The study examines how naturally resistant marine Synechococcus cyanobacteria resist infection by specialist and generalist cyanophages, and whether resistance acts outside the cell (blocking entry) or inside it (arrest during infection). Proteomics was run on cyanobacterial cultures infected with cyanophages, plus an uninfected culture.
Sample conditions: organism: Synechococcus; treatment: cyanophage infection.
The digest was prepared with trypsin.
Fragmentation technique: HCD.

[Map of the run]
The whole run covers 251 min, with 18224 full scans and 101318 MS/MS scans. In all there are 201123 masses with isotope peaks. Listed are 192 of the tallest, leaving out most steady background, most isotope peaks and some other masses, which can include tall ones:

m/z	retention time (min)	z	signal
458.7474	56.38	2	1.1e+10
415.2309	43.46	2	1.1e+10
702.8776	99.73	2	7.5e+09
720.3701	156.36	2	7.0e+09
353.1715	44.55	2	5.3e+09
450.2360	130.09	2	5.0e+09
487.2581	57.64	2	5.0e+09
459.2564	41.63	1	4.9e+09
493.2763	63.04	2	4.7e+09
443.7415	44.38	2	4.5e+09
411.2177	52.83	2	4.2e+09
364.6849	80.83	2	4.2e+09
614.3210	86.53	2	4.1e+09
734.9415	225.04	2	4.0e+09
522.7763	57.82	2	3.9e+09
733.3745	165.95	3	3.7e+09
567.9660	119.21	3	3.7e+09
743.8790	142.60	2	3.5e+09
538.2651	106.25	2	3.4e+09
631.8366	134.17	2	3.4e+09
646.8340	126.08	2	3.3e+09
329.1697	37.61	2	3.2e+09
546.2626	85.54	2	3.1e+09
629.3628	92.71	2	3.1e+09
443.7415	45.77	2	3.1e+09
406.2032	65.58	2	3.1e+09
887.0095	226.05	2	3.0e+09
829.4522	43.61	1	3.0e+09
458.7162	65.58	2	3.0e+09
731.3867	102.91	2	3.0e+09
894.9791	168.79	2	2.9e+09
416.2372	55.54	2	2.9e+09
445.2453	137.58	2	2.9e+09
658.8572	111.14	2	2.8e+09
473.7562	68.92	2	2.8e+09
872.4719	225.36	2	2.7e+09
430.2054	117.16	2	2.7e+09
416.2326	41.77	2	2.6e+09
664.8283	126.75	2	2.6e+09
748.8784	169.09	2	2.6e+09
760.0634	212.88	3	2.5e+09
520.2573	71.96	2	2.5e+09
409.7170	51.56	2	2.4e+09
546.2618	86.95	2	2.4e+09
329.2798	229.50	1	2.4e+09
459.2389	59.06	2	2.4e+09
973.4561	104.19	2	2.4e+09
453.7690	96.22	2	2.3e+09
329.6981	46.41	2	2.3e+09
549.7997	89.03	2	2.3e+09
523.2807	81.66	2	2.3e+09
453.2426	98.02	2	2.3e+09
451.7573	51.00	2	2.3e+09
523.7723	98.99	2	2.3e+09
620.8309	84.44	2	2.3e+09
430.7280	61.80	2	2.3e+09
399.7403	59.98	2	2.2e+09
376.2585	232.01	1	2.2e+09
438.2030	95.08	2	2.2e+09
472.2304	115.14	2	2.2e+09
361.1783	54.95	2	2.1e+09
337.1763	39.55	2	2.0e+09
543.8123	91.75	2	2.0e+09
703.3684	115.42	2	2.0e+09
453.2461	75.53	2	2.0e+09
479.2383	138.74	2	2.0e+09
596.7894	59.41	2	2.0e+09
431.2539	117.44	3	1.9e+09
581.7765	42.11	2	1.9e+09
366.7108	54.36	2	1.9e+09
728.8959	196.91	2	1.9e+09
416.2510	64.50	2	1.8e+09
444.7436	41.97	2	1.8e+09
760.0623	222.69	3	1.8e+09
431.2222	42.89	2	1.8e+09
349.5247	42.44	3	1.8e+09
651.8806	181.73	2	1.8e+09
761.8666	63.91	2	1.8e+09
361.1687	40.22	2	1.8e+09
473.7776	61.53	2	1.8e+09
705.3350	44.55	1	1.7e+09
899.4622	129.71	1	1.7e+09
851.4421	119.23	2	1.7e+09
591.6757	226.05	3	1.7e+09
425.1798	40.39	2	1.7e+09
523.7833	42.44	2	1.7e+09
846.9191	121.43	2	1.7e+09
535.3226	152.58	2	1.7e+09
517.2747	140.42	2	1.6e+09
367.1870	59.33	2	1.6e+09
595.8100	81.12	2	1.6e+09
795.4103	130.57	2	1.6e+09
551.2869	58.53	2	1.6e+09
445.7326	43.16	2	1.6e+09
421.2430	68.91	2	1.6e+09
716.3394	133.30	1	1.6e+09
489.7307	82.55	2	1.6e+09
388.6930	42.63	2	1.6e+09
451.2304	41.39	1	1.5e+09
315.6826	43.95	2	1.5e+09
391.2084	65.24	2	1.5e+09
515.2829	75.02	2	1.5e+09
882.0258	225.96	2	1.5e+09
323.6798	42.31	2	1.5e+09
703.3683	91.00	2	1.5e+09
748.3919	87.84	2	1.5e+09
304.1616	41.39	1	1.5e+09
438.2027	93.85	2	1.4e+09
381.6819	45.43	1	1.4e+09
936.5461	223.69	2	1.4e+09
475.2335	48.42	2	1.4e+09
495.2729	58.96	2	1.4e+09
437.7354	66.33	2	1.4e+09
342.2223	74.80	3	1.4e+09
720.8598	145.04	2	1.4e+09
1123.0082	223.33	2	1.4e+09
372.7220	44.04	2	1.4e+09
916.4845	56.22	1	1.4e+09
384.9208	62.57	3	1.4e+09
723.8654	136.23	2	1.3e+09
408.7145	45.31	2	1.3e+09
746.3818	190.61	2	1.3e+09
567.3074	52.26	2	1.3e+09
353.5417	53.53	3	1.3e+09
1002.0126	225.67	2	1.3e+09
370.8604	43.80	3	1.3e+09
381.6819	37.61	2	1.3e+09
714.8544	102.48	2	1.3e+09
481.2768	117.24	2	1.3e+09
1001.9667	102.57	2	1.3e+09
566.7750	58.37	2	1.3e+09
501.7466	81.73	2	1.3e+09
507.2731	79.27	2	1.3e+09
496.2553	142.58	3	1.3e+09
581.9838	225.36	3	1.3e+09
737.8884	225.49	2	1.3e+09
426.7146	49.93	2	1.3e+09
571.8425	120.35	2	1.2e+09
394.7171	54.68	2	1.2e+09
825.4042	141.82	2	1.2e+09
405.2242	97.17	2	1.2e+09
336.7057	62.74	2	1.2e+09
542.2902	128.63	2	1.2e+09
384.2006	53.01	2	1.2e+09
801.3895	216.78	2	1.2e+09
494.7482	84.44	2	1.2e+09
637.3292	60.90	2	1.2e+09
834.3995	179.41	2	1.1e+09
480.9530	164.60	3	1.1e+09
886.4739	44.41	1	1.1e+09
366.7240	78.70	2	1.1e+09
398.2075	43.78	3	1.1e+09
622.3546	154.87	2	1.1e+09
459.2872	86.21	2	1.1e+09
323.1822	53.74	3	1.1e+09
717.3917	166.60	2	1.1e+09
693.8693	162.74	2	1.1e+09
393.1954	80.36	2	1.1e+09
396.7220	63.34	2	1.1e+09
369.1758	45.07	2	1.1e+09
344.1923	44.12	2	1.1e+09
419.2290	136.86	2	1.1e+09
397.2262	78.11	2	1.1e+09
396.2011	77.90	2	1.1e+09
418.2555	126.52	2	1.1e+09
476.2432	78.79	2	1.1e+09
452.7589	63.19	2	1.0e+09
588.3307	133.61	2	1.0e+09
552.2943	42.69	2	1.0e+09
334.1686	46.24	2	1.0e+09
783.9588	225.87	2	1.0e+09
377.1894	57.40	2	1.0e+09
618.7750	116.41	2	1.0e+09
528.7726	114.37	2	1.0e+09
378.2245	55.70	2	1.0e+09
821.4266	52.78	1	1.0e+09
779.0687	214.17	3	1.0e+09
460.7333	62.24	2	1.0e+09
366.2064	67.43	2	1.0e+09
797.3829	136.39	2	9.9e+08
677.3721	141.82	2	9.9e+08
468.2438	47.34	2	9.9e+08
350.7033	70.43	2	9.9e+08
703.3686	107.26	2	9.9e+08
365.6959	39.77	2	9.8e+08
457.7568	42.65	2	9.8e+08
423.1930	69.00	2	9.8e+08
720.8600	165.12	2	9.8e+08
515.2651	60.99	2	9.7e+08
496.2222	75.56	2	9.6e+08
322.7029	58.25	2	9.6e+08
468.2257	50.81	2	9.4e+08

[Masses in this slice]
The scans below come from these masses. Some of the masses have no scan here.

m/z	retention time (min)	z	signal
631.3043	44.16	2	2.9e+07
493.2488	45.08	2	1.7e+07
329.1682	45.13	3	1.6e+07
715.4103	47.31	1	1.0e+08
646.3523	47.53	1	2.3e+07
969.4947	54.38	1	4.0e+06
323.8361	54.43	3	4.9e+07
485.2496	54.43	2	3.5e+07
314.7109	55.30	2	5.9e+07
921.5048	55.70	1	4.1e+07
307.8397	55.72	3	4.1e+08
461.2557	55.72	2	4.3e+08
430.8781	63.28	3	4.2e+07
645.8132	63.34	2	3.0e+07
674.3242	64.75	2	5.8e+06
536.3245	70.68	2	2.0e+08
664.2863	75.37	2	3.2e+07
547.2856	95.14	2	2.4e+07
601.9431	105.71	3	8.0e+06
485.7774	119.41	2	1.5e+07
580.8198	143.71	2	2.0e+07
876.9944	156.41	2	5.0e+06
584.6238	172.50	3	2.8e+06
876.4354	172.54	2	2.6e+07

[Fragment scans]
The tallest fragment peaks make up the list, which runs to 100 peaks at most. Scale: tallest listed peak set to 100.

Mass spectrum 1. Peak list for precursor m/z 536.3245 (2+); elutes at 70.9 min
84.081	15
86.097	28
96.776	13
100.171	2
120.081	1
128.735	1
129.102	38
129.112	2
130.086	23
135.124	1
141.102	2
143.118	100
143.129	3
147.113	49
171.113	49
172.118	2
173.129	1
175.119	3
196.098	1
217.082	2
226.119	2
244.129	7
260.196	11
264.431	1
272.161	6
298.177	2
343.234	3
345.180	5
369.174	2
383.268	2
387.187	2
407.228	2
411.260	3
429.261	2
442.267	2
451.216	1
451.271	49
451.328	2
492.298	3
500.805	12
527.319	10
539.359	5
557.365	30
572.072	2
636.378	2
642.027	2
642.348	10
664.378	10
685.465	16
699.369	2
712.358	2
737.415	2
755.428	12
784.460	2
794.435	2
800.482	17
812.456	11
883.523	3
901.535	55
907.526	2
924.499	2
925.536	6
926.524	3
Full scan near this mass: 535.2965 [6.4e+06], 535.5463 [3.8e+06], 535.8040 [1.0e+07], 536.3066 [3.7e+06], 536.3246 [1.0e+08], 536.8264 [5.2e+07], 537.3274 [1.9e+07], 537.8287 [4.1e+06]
Sequence: AVTDKPSIIK
Estimated probability: 50%
Alternatives: AVTDKPSLIK 50%
Mass alone cannot separate the I and L versions.
Fragment annotation (first sequence): imm(K-NH3) = 84.08 | imm(L/I) = 86.10 | y1-H2O = 129.10 | y1-NH3 = 130.09 | a2 = 143.12 | y1 = 147.11 | b2 = 171.11 | b2 M+1 = 172.12 | internal TD = 217.08 | internal DK = 244.13 | y2 = 260.20 | b3 = 272.16 | internal PSI = 298.18 | y6^2 = 343.23 | internal TDK = 345.18 | b4-H2O = 369.17 | b4 = 387.19 | internal PSII = 411.26 | y8-H2O^2 = 442.27 | y8^2 = 451.27 | y9-NH3^2 = 492.30 | y9^2 = 500.81 | prec-H2O^2 = 527.32 | y5-H2O = 539.36 | y5 = 557.37 | y6 = 685.47 | b7 = 699.37 | a8 = 784.46 | b8-H2O = 794.44 | y7 = 800.48 | b8 = 812.46 | y8-H2O = 883.52 | y8 = 901.54 | b9-H2O = 907.53 | b9 = 925.54

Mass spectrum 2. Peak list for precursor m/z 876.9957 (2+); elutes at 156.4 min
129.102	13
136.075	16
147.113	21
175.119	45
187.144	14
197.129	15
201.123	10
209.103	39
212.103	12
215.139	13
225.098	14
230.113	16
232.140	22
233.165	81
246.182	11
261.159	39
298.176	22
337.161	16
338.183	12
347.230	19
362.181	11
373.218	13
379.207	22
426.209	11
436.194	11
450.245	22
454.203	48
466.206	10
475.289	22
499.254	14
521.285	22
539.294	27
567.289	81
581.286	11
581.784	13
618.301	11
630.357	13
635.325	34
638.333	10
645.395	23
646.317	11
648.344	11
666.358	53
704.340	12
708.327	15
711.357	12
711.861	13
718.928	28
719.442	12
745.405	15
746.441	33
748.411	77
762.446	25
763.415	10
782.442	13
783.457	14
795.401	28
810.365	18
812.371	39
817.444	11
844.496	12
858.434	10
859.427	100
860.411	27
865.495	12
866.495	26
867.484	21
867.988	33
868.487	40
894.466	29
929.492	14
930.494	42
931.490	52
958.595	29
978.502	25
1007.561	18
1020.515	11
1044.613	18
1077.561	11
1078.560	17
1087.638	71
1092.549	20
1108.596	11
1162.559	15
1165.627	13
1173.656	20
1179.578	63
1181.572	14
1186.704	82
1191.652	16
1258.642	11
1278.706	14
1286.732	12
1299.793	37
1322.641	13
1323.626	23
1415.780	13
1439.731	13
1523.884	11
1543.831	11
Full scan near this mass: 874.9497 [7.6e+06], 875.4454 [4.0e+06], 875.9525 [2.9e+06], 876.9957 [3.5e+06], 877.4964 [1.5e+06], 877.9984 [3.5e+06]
Sequence: TQSHLVEVLTGIQTVK
Estimated probability: 99%
Fragment annotation: y1-H2O = 129.10 | y1 = 147.11 | b2-H2O = 212.10 | b2 = 230.11 | y2 = 246.18 | internal SHL = 338.18 | y3 = 347.23 | a4 = 426.21 | b4-H2O = 436.19 | b4 = 454.20 | y4 = 475.29 | a5 = 539.29 | b5 = 567.29 | y6 = 645.40 | b6-H2O = 648.34 | b6 = 666.36 | y13^2 = 718.93 | b14-H2O^2 = 745.41 | y7 = 746.44 | y14^2 = 762.45 | b7 = 795.40 | prec-H2O^2 = 867.99 | prec-NH3^2 = 868.49 | b8 = 894.47 | y9 = 958.60 | b9 = 1007.56 | y10 = 1087.64 | b10 = 1108.60 | b11 = 1165.63 | y11 = 1186.70 | b12 = 1278.71 | y12 = 1299.79 | y14 = 1523.88

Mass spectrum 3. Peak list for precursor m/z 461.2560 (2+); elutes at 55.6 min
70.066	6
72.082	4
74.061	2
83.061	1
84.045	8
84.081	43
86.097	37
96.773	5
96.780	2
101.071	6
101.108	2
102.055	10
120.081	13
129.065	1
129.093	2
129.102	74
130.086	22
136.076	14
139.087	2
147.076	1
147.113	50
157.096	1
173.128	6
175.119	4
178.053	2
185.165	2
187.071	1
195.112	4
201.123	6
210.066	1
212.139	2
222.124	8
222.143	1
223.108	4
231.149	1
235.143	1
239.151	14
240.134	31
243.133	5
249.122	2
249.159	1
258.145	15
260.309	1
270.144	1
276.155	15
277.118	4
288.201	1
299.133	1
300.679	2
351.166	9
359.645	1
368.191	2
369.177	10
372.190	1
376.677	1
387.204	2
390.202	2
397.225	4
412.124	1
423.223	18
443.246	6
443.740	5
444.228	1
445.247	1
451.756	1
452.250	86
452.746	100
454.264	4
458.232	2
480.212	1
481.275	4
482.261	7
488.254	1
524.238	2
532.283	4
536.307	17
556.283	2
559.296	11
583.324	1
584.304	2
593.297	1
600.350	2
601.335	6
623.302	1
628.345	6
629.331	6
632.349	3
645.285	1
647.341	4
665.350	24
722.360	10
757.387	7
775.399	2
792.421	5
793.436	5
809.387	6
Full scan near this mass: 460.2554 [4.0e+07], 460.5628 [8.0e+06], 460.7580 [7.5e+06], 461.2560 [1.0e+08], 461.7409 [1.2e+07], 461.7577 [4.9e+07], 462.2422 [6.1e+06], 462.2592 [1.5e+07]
Sequence: QKELFEK
Estimated probability: 99%
Fragment annotation: imm(E-H2O) = 84.05 | imm(K-NH3) = 84.08 | imm(L/I) = 86.10 | a1 = 101.07 | imm(K) = 101.11 | imm(E) = 102.06 | imm(F) = 120.08 | y1-H2O = 129.10 | y1-NH3 = 130.09 | y1 = 147.11 | b2-H2O = 239.15 | b2-NH3 = 240.13 | internal EL = 243.13 | internal FE-CO = 249.12 | y2-H2O = 258.15 | y2 = 276.16 | internal FE = 277.12 | b3-H2O = 368.19 | b3-NH3 = 369.18 | internal ELF-H2O = 372.19 | internal ELF = 390.20 | y6^2 = 397.23 | y3 = 423.22 | prec-H2O^2 = 452.25 | prec-NH3^2 = 452.75 | b4-H2O = 481.28 | b4-NH3 = 482.26 | y4 = 536.31 | b5-H2O = 628.35 | b5-NH3 = 629.33 | y5-H2O = 647.34 | y5 = 665.35 | b6-H2O = 757.39 | b6 = 775.40

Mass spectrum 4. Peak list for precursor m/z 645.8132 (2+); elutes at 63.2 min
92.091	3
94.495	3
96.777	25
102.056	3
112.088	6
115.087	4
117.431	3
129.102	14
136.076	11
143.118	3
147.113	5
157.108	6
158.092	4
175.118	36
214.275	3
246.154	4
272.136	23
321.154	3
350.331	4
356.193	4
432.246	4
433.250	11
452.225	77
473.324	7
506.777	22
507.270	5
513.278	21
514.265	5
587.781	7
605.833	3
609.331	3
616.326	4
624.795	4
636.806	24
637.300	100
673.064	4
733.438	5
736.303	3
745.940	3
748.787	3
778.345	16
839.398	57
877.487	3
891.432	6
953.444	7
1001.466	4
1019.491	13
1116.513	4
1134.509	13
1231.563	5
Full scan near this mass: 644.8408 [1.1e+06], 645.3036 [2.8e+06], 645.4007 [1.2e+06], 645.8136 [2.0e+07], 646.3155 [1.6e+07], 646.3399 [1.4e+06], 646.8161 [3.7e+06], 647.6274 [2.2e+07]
Sequence: RDQLPNDNYR
Estimated probability: 99%
Fragment annotation: imm(R-NH3) = 112.09 | imm(Y) = 136.08 | y1-H2O = 157.11 | y1-NH3 = 158.09 | y1 = 175.12 | b2 = 272.14 | y2-NH3 = 321.15 | y3 = 452.23 | b4 = 513.28 | prec-H2O^2 = 636.81 | prec-NH3^2 = 637.30 | y6 = 778.35 | b7 = 839.40 | y7 = 891.43 | b8 = 953.44 | y8-H2O = 1001.47 | y8 = 1019.49 | b9 = 1116.51 | y9 = 1134.51

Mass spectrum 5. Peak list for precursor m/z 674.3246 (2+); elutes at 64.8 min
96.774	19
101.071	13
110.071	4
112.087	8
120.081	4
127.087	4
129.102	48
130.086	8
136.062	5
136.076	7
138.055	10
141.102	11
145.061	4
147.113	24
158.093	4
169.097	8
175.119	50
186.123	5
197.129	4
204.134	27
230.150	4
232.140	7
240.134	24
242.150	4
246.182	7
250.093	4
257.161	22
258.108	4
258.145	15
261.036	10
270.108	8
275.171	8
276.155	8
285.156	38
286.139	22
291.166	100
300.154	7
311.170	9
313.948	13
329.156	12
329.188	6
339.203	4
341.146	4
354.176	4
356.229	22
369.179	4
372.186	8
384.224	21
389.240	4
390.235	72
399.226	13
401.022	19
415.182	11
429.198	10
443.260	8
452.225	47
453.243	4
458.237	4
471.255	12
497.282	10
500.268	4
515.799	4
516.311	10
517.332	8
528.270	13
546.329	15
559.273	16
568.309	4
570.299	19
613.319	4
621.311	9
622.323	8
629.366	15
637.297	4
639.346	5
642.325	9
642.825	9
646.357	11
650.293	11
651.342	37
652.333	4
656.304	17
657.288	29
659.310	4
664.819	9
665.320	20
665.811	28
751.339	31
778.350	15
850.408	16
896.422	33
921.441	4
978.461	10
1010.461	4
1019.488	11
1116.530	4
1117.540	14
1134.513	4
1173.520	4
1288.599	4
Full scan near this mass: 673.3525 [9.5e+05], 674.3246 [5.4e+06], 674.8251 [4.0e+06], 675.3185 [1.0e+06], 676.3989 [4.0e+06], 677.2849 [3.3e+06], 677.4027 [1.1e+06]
Compared with scan 4, the neutral mass is about 57.02 Da heavier. Recurring here: that scan's y1, y3, y6, y8 and y9. Moved by the same mass: that scan's b2 to 329.16, b4 to 570.30, b7 to 896.42, b8 to 1010.46, b9 to 1173.52.
Sequence: [Carbamidomethyl]-RDQLPNDNYR
Estimated probability: 65%
Fragment annotation: imm(Q) = 101.07 | imm(R-NH3) = 112.09 | imm(Y) = 136.08 | y1-NH3 = 158.09 | y1 = 175.12 | b2 = 329.16 | y5^2 = 341.15 | y3 = 452.23 | b4 = 570.30 | prec-H2O^2 = 665.32 | prec-NH3^2 = 665.81 | y6 = 778.35 | b7 = 896.42 | b8 = 1010.46 | y8 = 1019.49 | y9 = 1134.51 | b9 = 1173.52

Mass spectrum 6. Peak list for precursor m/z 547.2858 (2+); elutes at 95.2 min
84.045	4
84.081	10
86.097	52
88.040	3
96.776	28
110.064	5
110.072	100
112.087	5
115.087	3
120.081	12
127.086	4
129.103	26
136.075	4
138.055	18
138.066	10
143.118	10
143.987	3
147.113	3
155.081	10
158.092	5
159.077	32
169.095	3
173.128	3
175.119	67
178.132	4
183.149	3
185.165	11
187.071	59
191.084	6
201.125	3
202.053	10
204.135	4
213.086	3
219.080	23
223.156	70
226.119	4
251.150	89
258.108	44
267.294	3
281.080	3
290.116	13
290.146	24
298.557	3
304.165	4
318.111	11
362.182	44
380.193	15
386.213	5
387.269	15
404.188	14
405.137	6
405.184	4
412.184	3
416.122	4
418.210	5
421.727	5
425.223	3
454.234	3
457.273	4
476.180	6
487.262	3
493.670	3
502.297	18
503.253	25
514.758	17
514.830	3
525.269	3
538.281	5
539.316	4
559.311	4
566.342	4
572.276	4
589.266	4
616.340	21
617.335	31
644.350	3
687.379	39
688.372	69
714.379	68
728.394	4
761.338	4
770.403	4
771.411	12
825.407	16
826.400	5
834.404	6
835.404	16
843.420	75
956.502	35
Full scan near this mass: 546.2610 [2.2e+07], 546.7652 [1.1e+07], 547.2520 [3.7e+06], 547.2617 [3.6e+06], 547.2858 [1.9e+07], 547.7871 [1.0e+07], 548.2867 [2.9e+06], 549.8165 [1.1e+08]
Sequence: HLEPDDLVR
Estimated probability: 99%
Fragment annotation: imm(E-H2O) = 84.05 | imm(L/I) = 86.10 | imm(D) = 88.04 | imm(H) = 110.07 | imm(R-NH3) = 112.09 | y1-NH3 = 158.09 | y1 = 175.12 | internal PD = 213.09 | a2 = 223.16 | b2 = 251.15 | b3-H2O = 362.18 | b3 = 380.19 | y3 = 387.27 | y4 = 502.30 | prec-H2O^2 = 538.28 | y6 = 714.38 | y7-H2O = 825.41 | y7-NH3 = 826.40 | y7 = 843.42 | y8 = 956.50

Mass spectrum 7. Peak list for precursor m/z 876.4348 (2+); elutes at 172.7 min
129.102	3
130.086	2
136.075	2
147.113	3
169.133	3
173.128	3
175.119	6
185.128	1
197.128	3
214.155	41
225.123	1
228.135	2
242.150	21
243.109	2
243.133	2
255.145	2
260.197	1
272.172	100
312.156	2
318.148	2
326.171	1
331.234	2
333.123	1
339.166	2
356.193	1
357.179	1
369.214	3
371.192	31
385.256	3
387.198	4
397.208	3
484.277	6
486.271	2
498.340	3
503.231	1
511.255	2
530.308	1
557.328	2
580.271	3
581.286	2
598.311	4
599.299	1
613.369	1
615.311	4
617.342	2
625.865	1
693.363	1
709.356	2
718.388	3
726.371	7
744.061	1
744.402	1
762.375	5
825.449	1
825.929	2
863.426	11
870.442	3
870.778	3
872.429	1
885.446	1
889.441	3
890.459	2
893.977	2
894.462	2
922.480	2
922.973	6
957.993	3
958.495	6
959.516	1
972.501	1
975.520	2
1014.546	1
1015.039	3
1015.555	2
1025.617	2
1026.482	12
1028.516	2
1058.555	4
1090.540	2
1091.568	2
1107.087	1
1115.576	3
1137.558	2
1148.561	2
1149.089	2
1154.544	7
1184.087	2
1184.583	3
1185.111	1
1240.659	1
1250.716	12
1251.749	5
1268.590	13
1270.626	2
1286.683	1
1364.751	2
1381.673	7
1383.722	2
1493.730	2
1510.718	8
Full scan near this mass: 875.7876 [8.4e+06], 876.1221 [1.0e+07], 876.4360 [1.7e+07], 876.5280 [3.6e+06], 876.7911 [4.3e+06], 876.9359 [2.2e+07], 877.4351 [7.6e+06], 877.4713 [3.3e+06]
Sequence: LLE[Methyl]NNQYTFEVDPR
Estimated probability: 85%
Fragment annotation: imm(Y) = 136.08 | y1 = 175.12 | internal NQ = 243.11 | y2-NH3 = 255.15 | y2 = 272.17 | internal VDP = 312.16 | internal LE[Methyl]N = 371.19 | y3 = 387.20 | b4 = 484.28 | y4 = 486.27 | y5 = 615.31 | b6-NH3 = 709.36 | b6 = 726.37 | y6 = 762.38 | y7 = 863.43 | b7 = 889.44 | y8 = 1026.48 | b9 = 1137.56 | y9 = 1154.54 | y10 = 1268.59

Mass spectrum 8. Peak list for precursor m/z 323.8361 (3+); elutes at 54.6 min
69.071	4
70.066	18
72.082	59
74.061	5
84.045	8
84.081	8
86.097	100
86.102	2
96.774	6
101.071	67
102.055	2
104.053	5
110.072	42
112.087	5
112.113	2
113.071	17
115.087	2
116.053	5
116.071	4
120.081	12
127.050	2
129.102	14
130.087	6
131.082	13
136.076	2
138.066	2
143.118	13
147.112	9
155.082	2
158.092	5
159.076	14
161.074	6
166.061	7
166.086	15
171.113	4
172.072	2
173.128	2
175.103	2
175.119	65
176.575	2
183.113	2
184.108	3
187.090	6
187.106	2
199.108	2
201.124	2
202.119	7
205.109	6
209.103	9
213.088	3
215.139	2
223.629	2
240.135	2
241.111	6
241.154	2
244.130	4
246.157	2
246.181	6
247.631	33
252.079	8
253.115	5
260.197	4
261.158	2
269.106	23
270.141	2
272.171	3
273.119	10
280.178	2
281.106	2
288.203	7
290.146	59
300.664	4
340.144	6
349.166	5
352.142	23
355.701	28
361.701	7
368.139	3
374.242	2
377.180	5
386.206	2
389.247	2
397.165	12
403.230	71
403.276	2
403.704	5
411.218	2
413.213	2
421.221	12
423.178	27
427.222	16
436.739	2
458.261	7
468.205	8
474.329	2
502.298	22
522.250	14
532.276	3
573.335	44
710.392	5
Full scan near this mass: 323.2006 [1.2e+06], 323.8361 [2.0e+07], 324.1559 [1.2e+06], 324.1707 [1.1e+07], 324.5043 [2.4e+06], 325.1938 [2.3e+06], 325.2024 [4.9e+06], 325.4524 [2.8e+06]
Sequence: [Carbamidomethyl]-AMHAVIDR
Estimated probability: 85%
Fragment annotation: imm(V) = 72.08 | imm(L/I) = 86.10 | a1 = 101.07 | imm(M) = 104.05 | imm(H) = 110.07 | imm(R-NH3) = 112.09 | internal AV-CO = 143.12 | y1-NH3 = 158.09 | internal AV = 171.11 | y1 = 175.12 | y3^2 = 202.12 | internal HA = 209.10 | internal MH-CO = 241.11 | internal MH = 269.11 | y2-NH3 = 273.12 | y2 = 290.15 | internal MHA = 340.14 | y6^2 = 355.70 | y3-NH3 = 386.21 | b3 = 397.17 | y3 = 403.23 | y7^2 = 421.22 | b4 = 468.21 | y4 = 502.30 | y5 = 573.34 | y6 = 710.39

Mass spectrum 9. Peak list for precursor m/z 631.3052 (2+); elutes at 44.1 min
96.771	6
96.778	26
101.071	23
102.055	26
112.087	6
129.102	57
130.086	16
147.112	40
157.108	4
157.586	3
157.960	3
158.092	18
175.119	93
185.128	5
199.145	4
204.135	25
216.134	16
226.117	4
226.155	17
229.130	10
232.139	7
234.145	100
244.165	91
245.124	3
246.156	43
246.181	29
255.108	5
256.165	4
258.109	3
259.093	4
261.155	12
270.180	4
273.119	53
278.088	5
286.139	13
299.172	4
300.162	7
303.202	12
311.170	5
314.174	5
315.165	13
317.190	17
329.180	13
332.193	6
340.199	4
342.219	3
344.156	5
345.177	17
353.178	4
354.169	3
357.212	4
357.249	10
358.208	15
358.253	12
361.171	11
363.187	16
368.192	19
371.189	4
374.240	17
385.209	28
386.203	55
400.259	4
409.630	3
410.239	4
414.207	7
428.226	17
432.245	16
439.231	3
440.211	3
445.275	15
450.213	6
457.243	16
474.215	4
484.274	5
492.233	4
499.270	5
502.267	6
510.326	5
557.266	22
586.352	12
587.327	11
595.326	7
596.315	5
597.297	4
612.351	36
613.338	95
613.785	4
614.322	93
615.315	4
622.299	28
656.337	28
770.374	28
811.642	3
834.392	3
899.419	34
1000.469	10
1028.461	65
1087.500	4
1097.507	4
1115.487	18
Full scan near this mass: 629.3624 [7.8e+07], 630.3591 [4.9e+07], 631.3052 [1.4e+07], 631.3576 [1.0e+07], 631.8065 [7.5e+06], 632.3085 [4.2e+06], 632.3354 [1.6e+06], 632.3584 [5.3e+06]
Sequence: RVD[Carbamidomethyl]EVNEESK
Estimated probability: 50%
Alternatives: [Carbamidomethyl]-RVDEVNEESK 20%
The fragments leave the site open.
Fragment annotation (first sequence): imm(E) = 102.06 | imm(R-NH3) = 112.09 | y1-H2O = 129.10 | y1-NH3 = 130.09 | y1 = 147.11 | y2-H2O = 216.13 | y2 = 234.15 | y3-H2O = 345.18 | y6^2 = 353.18 | y3 = 363.19 | b3 = 428.23 | b7^2 = 450.21 | y4-H2O = 474.22 | y4 = 492.23 | b4 = 557.27 | prec-H2O^2 = 622.30 | b5 = 656.34 | b6 = 770.37 | y7 = 834.39 | b7 = 899.42 | a8 = 1000.47 | b8 = 1028.46 | y9-H2O = 1087.50 | b9 = 1115.49

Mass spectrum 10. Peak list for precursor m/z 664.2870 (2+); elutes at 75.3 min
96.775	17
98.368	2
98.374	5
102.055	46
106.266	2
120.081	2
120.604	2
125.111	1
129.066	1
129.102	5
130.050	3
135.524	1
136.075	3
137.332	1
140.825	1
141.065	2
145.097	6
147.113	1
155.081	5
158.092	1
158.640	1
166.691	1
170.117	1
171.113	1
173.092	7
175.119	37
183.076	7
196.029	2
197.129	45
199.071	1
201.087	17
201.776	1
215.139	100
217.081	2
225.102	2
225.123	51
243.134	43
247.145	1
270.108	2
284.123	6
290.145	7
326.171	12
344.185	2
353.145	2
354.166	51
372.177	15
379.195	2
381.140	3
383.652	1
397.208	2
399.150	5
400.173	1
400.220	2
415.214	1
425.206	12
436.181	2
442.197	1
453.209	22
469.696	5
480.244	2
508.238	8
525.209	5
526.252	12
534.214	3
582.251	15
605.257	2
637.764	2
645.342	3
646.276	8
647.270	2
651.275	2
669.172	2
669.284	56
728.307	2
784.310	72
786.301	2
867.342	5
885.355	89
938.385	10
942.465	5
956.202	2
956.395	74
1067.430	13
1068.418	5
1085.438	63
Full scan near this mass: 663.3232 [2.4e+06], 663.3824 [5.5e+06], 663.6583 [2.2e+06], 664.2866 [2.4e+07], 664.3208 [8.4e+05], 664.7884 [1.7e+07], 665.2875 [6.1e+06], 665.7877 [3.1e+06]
Sequence: unidentified

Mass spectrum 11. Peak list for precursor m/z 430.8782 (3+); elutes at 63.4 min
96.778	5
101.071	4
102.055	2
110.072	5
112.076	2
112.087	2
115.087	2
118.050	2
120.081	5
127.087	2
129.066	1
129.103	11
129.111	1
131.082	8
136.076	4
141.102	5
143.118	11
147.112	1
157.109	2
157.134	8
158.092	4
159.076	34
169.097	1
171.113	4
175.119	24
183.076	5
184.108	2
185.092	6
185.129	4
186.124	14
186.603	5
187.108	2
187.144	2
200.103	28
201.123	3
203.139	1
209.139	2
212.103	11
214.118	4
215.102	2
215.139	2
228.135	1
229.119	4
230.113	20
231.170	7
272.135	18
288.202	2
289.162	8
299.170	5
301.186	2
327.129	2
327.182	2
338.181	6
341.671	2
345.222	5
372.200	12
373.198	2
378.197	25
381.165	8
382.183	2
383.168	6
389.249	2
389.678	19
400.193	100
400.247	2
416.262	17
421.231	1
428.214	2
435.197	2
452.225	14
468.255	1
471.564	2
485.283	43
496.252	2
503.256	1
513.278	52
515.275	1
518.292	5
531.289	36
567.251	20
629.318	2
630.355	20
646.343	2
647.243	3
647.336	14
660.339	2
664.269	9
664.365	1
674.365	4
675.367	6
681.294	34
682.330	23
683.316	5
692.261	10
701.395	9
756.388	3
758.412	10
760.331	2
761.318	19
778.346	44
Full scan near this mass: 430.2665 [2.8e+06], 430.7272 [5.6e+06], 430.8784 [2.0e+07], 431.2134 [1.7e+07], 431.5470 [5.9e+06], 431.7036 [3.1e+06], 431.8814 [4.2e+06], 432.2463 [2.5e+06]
The same neutral mass as scan 4, at another charge and at about the same time. Shared peaks include scan 4's b2, b4, y1, y3 and y6.
Sequence: RDQLPNDNYR
Estimated probability: 99%
Fragment annotation: imm(Q) = 101.07 | imm(R-NH3) = 112.09 | a1 = 129.11 | imm(Y) = 136.08 | y1-H2O = 157.11 | y1-NH3 = 158.09 | y1 = 175.12 | internal PN-CO = 184.11 | internal PN = 212.10 | b2 = 272.14 | internal PND = 327.13 | y2 = 338.18 | a3 = 372.20 | y6-NH3^2 = 381.17 | b3-H2O = 382.18 | b3-NH3 = 383.17 | y6^2 = 389.68 | b3 = 400.19 | y3-NH3 = 435.20 | y3 = 452.23 | a4 = 485.28 | b4-NH3 = 496.25 | b4 = 513.28 | y4 = 567.25 | y5-NH3 = 664.27 | y5 = 681.29 | y6-H2O = 760.33 | y6-NH3 = 761.32 | y6 = 778.35

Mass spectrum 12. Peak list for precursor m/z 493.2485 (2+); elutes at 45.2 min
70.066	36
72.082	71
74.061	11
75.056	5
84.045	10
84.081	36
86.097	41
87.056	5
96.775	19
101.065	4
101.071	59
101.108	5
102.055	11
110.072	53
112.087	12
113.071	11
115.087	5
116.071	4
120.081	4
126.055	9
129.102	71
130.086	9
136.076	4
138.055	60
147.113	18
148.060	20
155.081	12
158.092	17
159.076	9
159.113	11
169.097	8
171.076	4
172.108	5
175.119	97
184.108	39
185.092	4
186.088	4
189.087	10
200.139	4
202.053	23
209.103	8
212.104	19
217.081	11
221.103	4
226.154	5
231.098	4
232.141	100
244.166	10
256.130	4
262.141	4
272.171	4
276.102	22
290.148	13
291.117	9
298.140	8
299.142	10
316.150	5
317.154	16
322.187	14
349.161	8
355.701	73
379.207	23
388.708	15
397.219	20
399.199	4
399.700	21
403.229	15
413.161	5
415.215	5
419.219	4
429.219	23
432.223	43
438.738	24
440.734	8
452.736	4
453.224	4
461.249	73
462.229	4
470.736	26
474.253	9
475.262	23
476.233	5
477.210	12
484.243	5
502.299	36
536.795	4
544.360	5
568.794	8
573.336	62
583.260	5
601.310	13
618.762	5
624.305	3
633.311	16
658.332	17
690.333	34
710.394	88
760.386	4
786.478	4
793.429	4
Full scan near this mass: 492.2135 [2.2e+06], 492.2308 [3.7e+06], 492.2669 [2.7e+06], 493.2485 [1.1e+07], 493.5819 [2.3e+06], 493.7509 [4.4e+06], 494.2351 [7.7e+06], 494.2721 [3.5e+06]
Relative to scan 8, the neutral mass is about 16.00 Da heavier. The peaks in common include scan 8's y1, y2, y3, y4, y5, y6 and y6^2. Moved by the same mass, divided by the ion's charge: scan 8's b3 to 413.16, y7^2 to 429.22.
Sequence: [Carbamidomethyl]-AM[Oxidation]HAVIDR
Estimated probability: 90%
Fragment annotation: imm(V) = 72.08 | imm(L/I) = 86.10 | a1 = 101.07 | imm(H) = 110.07 | imm(R-NH3) = 112.09 | y1-NH3 = 158.09 | y1 = 175.12 | b2-CH4SO = 212.10 | b2 = 276.10 | y2 = 290.15 | b3-CH4SO = 349.16 | y6^2 = 355.70 | y7-CH4SO^2 = 397.22 | y3 = 403.23 | b3 = 413.16 | y7^2 = 429.22 | prec-CH4SO^2 = 461.25 | prec-H2O^2 = 484.24 | y4 = 502.30 | y5 = 573.34 | b5 = 583.26 | y6 = 710.39 | y7-CH4SO = 793.43

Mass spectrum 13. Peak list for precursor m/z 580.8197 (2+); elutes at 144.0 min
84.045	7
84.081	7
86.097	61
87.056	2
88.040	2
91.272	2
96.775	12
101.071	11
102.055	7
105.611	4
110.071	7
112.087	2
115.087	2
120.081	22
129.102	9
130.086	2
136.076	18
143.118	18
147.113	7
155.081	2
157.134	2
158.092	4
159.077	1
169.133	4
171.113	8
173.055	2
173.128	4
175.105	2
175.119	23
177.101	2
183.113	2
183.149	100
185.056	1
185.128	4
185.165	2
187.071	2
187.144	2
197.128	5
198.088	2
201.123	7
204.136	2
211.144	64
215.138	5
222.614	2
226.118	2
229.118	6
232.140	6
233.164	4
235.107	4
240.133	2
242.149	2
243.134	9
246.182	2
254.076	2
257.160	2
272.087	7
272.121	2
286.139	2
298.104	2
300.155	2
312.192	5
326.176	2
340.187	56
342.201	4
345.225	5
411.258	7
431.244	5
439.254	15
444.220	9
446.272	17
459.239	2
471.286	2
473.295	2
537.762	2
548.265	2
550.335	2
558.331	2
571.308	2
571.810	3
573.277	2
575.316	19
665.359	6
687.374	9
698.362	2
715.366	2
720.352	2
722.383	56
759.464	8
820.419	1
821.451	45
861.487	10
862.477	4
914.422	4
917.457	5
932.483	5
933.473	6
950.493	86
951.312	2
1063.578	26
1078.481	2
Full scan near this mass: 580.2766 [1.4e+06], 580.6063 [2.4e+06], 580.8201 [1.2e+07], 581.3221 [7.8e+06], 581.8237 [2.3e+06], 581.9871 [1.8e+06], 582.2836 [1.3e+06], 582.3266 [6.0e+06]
Sequence: PLEVFETAVR
Estimated probability: 99%
Fragment annotation: imm(E-H2O) = 84.05 | imm(L/I) = 86.10 | imm(E) = 102.06 | imm(R-NH3) = 112.09 | imm(F) = 120.08 | internal AV-CO = 143.12 | y1-NH3 = 158.09 | internal AV = 171.11 | y1 = 175.12 | a2 = 183.15 | internal EV-CO = 201.12 | b2 = 211.14 | internal LE-CO = 215.14 | internal EV = 229.12 | internal LE = 243.13 | y2-NH3 = 257.16 | a3 = 312.19 | b3 = 340.19 | internal LEV = 342.20 | y3 = 345.23 | a4 = 411.26 | b4 = 439.25 | y4 = 446.27 | prec-H2O^2 = 571.81 | y5 = 575.32 | a6 = 687.37 | b6 = 715.37 | y6 = 722.38 | y7 = 821.45 | y8-H2O = 932.48 | y8-NH3 = 933.47 | y8 = 950.49 | y9 = 1063.58

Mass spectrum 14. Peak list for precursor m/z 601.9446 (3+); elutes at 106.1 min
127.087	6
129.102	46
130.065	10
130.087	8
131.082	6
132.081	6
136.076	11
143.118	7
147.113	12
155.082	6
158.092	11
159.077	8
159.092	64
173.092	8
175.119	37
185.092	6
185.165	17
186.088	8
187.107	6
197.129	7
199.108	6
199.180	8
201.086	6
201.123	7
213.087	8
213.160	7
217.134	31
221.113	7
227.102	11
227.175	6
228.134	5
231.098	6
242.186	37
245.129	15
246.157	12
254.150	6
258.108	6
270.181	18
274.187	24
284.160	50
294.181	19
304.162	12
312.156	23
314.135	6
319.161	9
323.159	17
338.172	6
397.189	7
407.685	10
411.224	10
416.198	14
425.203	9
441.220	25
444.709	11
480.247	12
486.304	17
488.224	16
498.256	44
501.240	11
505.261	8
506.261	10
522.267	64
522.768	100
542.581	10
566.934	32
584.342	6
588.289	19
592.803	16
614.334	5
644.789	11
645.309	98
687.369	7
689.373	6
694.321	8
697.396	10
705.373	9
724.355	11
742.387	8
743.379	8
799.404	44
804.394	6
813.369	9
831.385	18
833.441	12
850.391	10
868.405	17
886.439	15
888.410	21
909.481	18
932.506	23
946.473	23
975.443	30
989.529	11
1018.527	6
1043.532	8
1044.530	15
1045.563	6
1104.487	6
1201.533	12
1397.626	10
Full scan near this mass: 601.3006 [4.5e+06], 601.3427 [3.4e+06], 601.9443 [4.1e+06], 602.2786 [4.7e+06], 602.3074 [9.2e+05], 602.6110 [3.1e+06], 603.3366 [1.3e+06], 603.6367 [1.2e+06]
Sequence: MQ[Deamidated]VVEAEQGWGFHER
Estimated probability: 60%
Alternatives: MQVVEAEQ[Deamidated]GWGFHER 20%; MQVVEAEQGWGFHER at M+1 10%
Either deamidation, or the instrument picked a heavier isotope.
Fragment annotation (first sequence): y1-NH3 = 158.09 | imm(W) = 159.09 | y1 = 175.12 | y3^2 = 221.11 | y2 = 304.16 | y5^2 = 323.16 | y6-NH3^2 = 407.69 | y6^2 = 416.20 | y3 = 441.22 | y7^2 = 444.71 | y4 = 588.29 | y5 = 645.31 | y6-H2O = 813.37 | y6 = 831.39 | y7 = 888.41

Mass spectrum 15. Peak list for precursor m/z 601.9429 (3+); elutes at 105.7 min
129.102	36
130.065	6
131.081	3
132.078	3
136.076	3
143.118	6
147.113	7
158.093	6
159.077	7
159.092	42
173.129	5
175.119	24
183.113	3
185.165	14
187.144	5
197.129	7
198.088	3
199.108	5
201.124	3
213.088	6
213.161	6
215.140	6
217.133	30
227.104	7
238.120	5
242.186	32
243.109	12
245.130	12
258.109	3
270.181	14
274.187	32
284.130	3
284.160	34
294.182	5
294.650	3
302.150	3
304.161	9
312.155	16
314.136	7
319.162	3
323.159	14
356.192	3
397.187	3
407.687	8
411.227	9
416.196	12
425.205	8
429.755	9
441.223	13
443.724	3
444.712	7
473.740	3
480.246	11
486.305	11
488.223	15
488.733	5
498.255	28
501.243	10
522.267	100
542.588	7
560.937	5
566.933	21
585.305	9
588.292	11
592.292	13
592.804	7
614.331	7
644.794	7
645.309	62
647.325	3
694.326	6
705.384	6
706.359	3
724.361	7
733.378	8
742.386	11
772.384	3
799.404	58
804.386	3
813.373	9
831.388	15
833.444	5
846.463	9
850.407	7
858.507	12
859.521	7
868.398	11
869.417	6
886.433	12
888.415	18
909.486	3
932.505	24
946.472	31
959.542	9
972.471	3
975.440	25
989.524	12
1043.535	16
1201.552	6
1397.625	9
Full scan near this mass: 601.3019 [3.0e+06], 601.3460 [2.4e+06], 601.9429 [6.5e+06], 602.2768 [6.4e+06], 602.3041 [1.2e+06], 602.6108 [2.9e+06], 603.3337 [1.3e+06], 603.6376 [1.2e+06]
Sequence: MQ[Deamidated]VVEAEQGWGFHER
Estimated probability: 65%
Alternatives: MQVVEAEQ[Deamidated]GWGFHER 25%
Fragment annotation (first sequence): y1-NH3 = 158.09 | imm(W) = 159.09 | y1 = 175.12 | y4^2 = 294.65 | y2 = 304.16 | y5^2 = 323.16 | y6-NH3^2 = 407.69 | y6^2 = 416.20 | y3 = 441.22 | y7^2 = 444.71 | y4 = 588.29 | y5 = 645.31 | y6-H2O = 813.37 | y6 = 831.39 | y7 = 888.42

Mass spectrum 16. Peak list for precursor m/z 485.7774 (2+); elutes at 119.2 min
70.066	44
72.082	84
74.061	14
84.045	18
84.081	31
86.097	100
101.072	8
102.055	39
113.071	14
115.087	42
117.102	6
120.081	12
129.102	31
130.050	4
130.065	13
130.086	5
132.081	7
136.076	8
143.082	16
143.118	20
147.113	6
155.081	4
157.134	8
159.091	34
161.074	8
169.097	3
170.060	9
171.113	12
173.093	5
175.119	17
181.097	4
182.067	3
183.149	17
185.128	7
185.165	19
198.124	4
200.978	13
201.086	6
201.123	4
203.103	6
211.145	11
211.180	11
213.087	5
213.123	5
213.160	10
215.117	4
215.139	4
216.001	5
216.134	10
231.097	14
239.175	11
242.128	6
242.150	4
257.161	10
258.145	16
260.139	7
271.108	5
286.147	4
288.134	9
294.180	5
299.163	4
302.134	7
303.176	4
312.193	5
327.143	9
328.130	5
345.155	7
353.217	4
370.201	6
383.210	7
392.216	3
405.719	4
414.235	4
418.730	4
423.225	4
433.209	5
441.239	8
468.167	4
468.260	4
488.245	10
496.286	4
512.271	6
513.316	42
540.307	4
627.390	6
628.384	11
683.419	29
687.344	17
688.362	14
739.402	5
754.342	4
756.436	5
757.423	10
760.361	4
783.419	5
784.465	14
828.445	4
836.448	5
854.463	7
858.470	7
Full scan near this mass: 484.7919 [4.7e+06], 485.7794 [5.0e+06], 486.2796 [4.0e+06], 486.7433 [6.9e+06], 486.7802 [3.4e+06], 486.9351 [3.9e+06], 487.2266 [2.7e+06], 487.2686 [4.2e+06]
Sequence: WTGIPLQR
Estimated probability: 99%
Fragment annotation: imm(P) = 70.07 | imm(T) = 74.06 | imm(Q-NH3) = 84.05 | imm(L/I) = 86.10 | imm(Q) = 101.07 | imm(W) = 159.09 | y1 = 175.12 | y4^2 = 257.16 | a2 = 260.14 | y2-NH3 = 286.15 | b2 = 288.13 | y2 = 303.18 | b3-H2O = 327.14 | b3 = 345.16 | y4-NH3 = 496.29 | y4 = 513.32 | y6 = 683.42 | y7 = 784.47

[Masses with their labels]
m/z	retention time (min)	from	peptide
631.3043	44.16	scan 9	RVD[Carbamidomethyl]EVNEESK (uncertain)
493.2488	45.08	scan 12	[Carbamidomethyl]-AM[Oxidation]HAVIDR
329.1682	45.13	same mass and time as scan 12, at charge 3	[Carbamidomethyl]-AM[Oxidation]HAVIDR
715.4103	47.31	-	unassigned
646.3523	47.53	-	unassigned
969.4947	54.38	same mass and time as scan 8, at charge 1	[Carbamidomethyl]-AMHAVIDR
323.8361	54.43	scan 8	[Carbamidomethyl]-AMHAVIDR
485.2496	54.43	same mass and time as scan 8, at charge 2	[Carbamidomethyl]-AMHAVIDR
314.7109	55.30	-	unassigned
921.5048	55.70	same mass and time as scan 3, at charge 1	QKELFEK
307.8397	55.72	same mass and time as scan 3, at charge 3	QKELFEK
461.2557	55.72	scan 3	QKELFEK
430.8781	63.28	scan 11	RDQLPNDNYR
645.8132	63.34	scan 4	RDQLPNDNYR
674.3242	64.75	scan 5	[Carbamidomethyl]-RDQLPNDNYR (uncertain)
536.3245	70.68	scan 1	AVTDKPSIIK (I or L uncertain)
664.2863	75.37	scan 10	unassigned
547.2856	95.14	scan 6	HLEPDDLVR
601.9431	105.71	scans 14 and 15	MQ[Deamidated]VVEAEQGWGFHER (uncertain)
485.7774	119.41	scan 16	WTGIPLQR
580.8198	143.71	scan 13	PLEVFETAVR
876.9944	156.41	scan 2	TQSHLVEVLTGIQTVK
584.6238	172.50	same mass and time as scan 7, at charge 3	LLE[Methyl]NNQYTFEVDPR
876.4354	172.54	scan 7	LLE[Methyl]NNQYTFEVDPR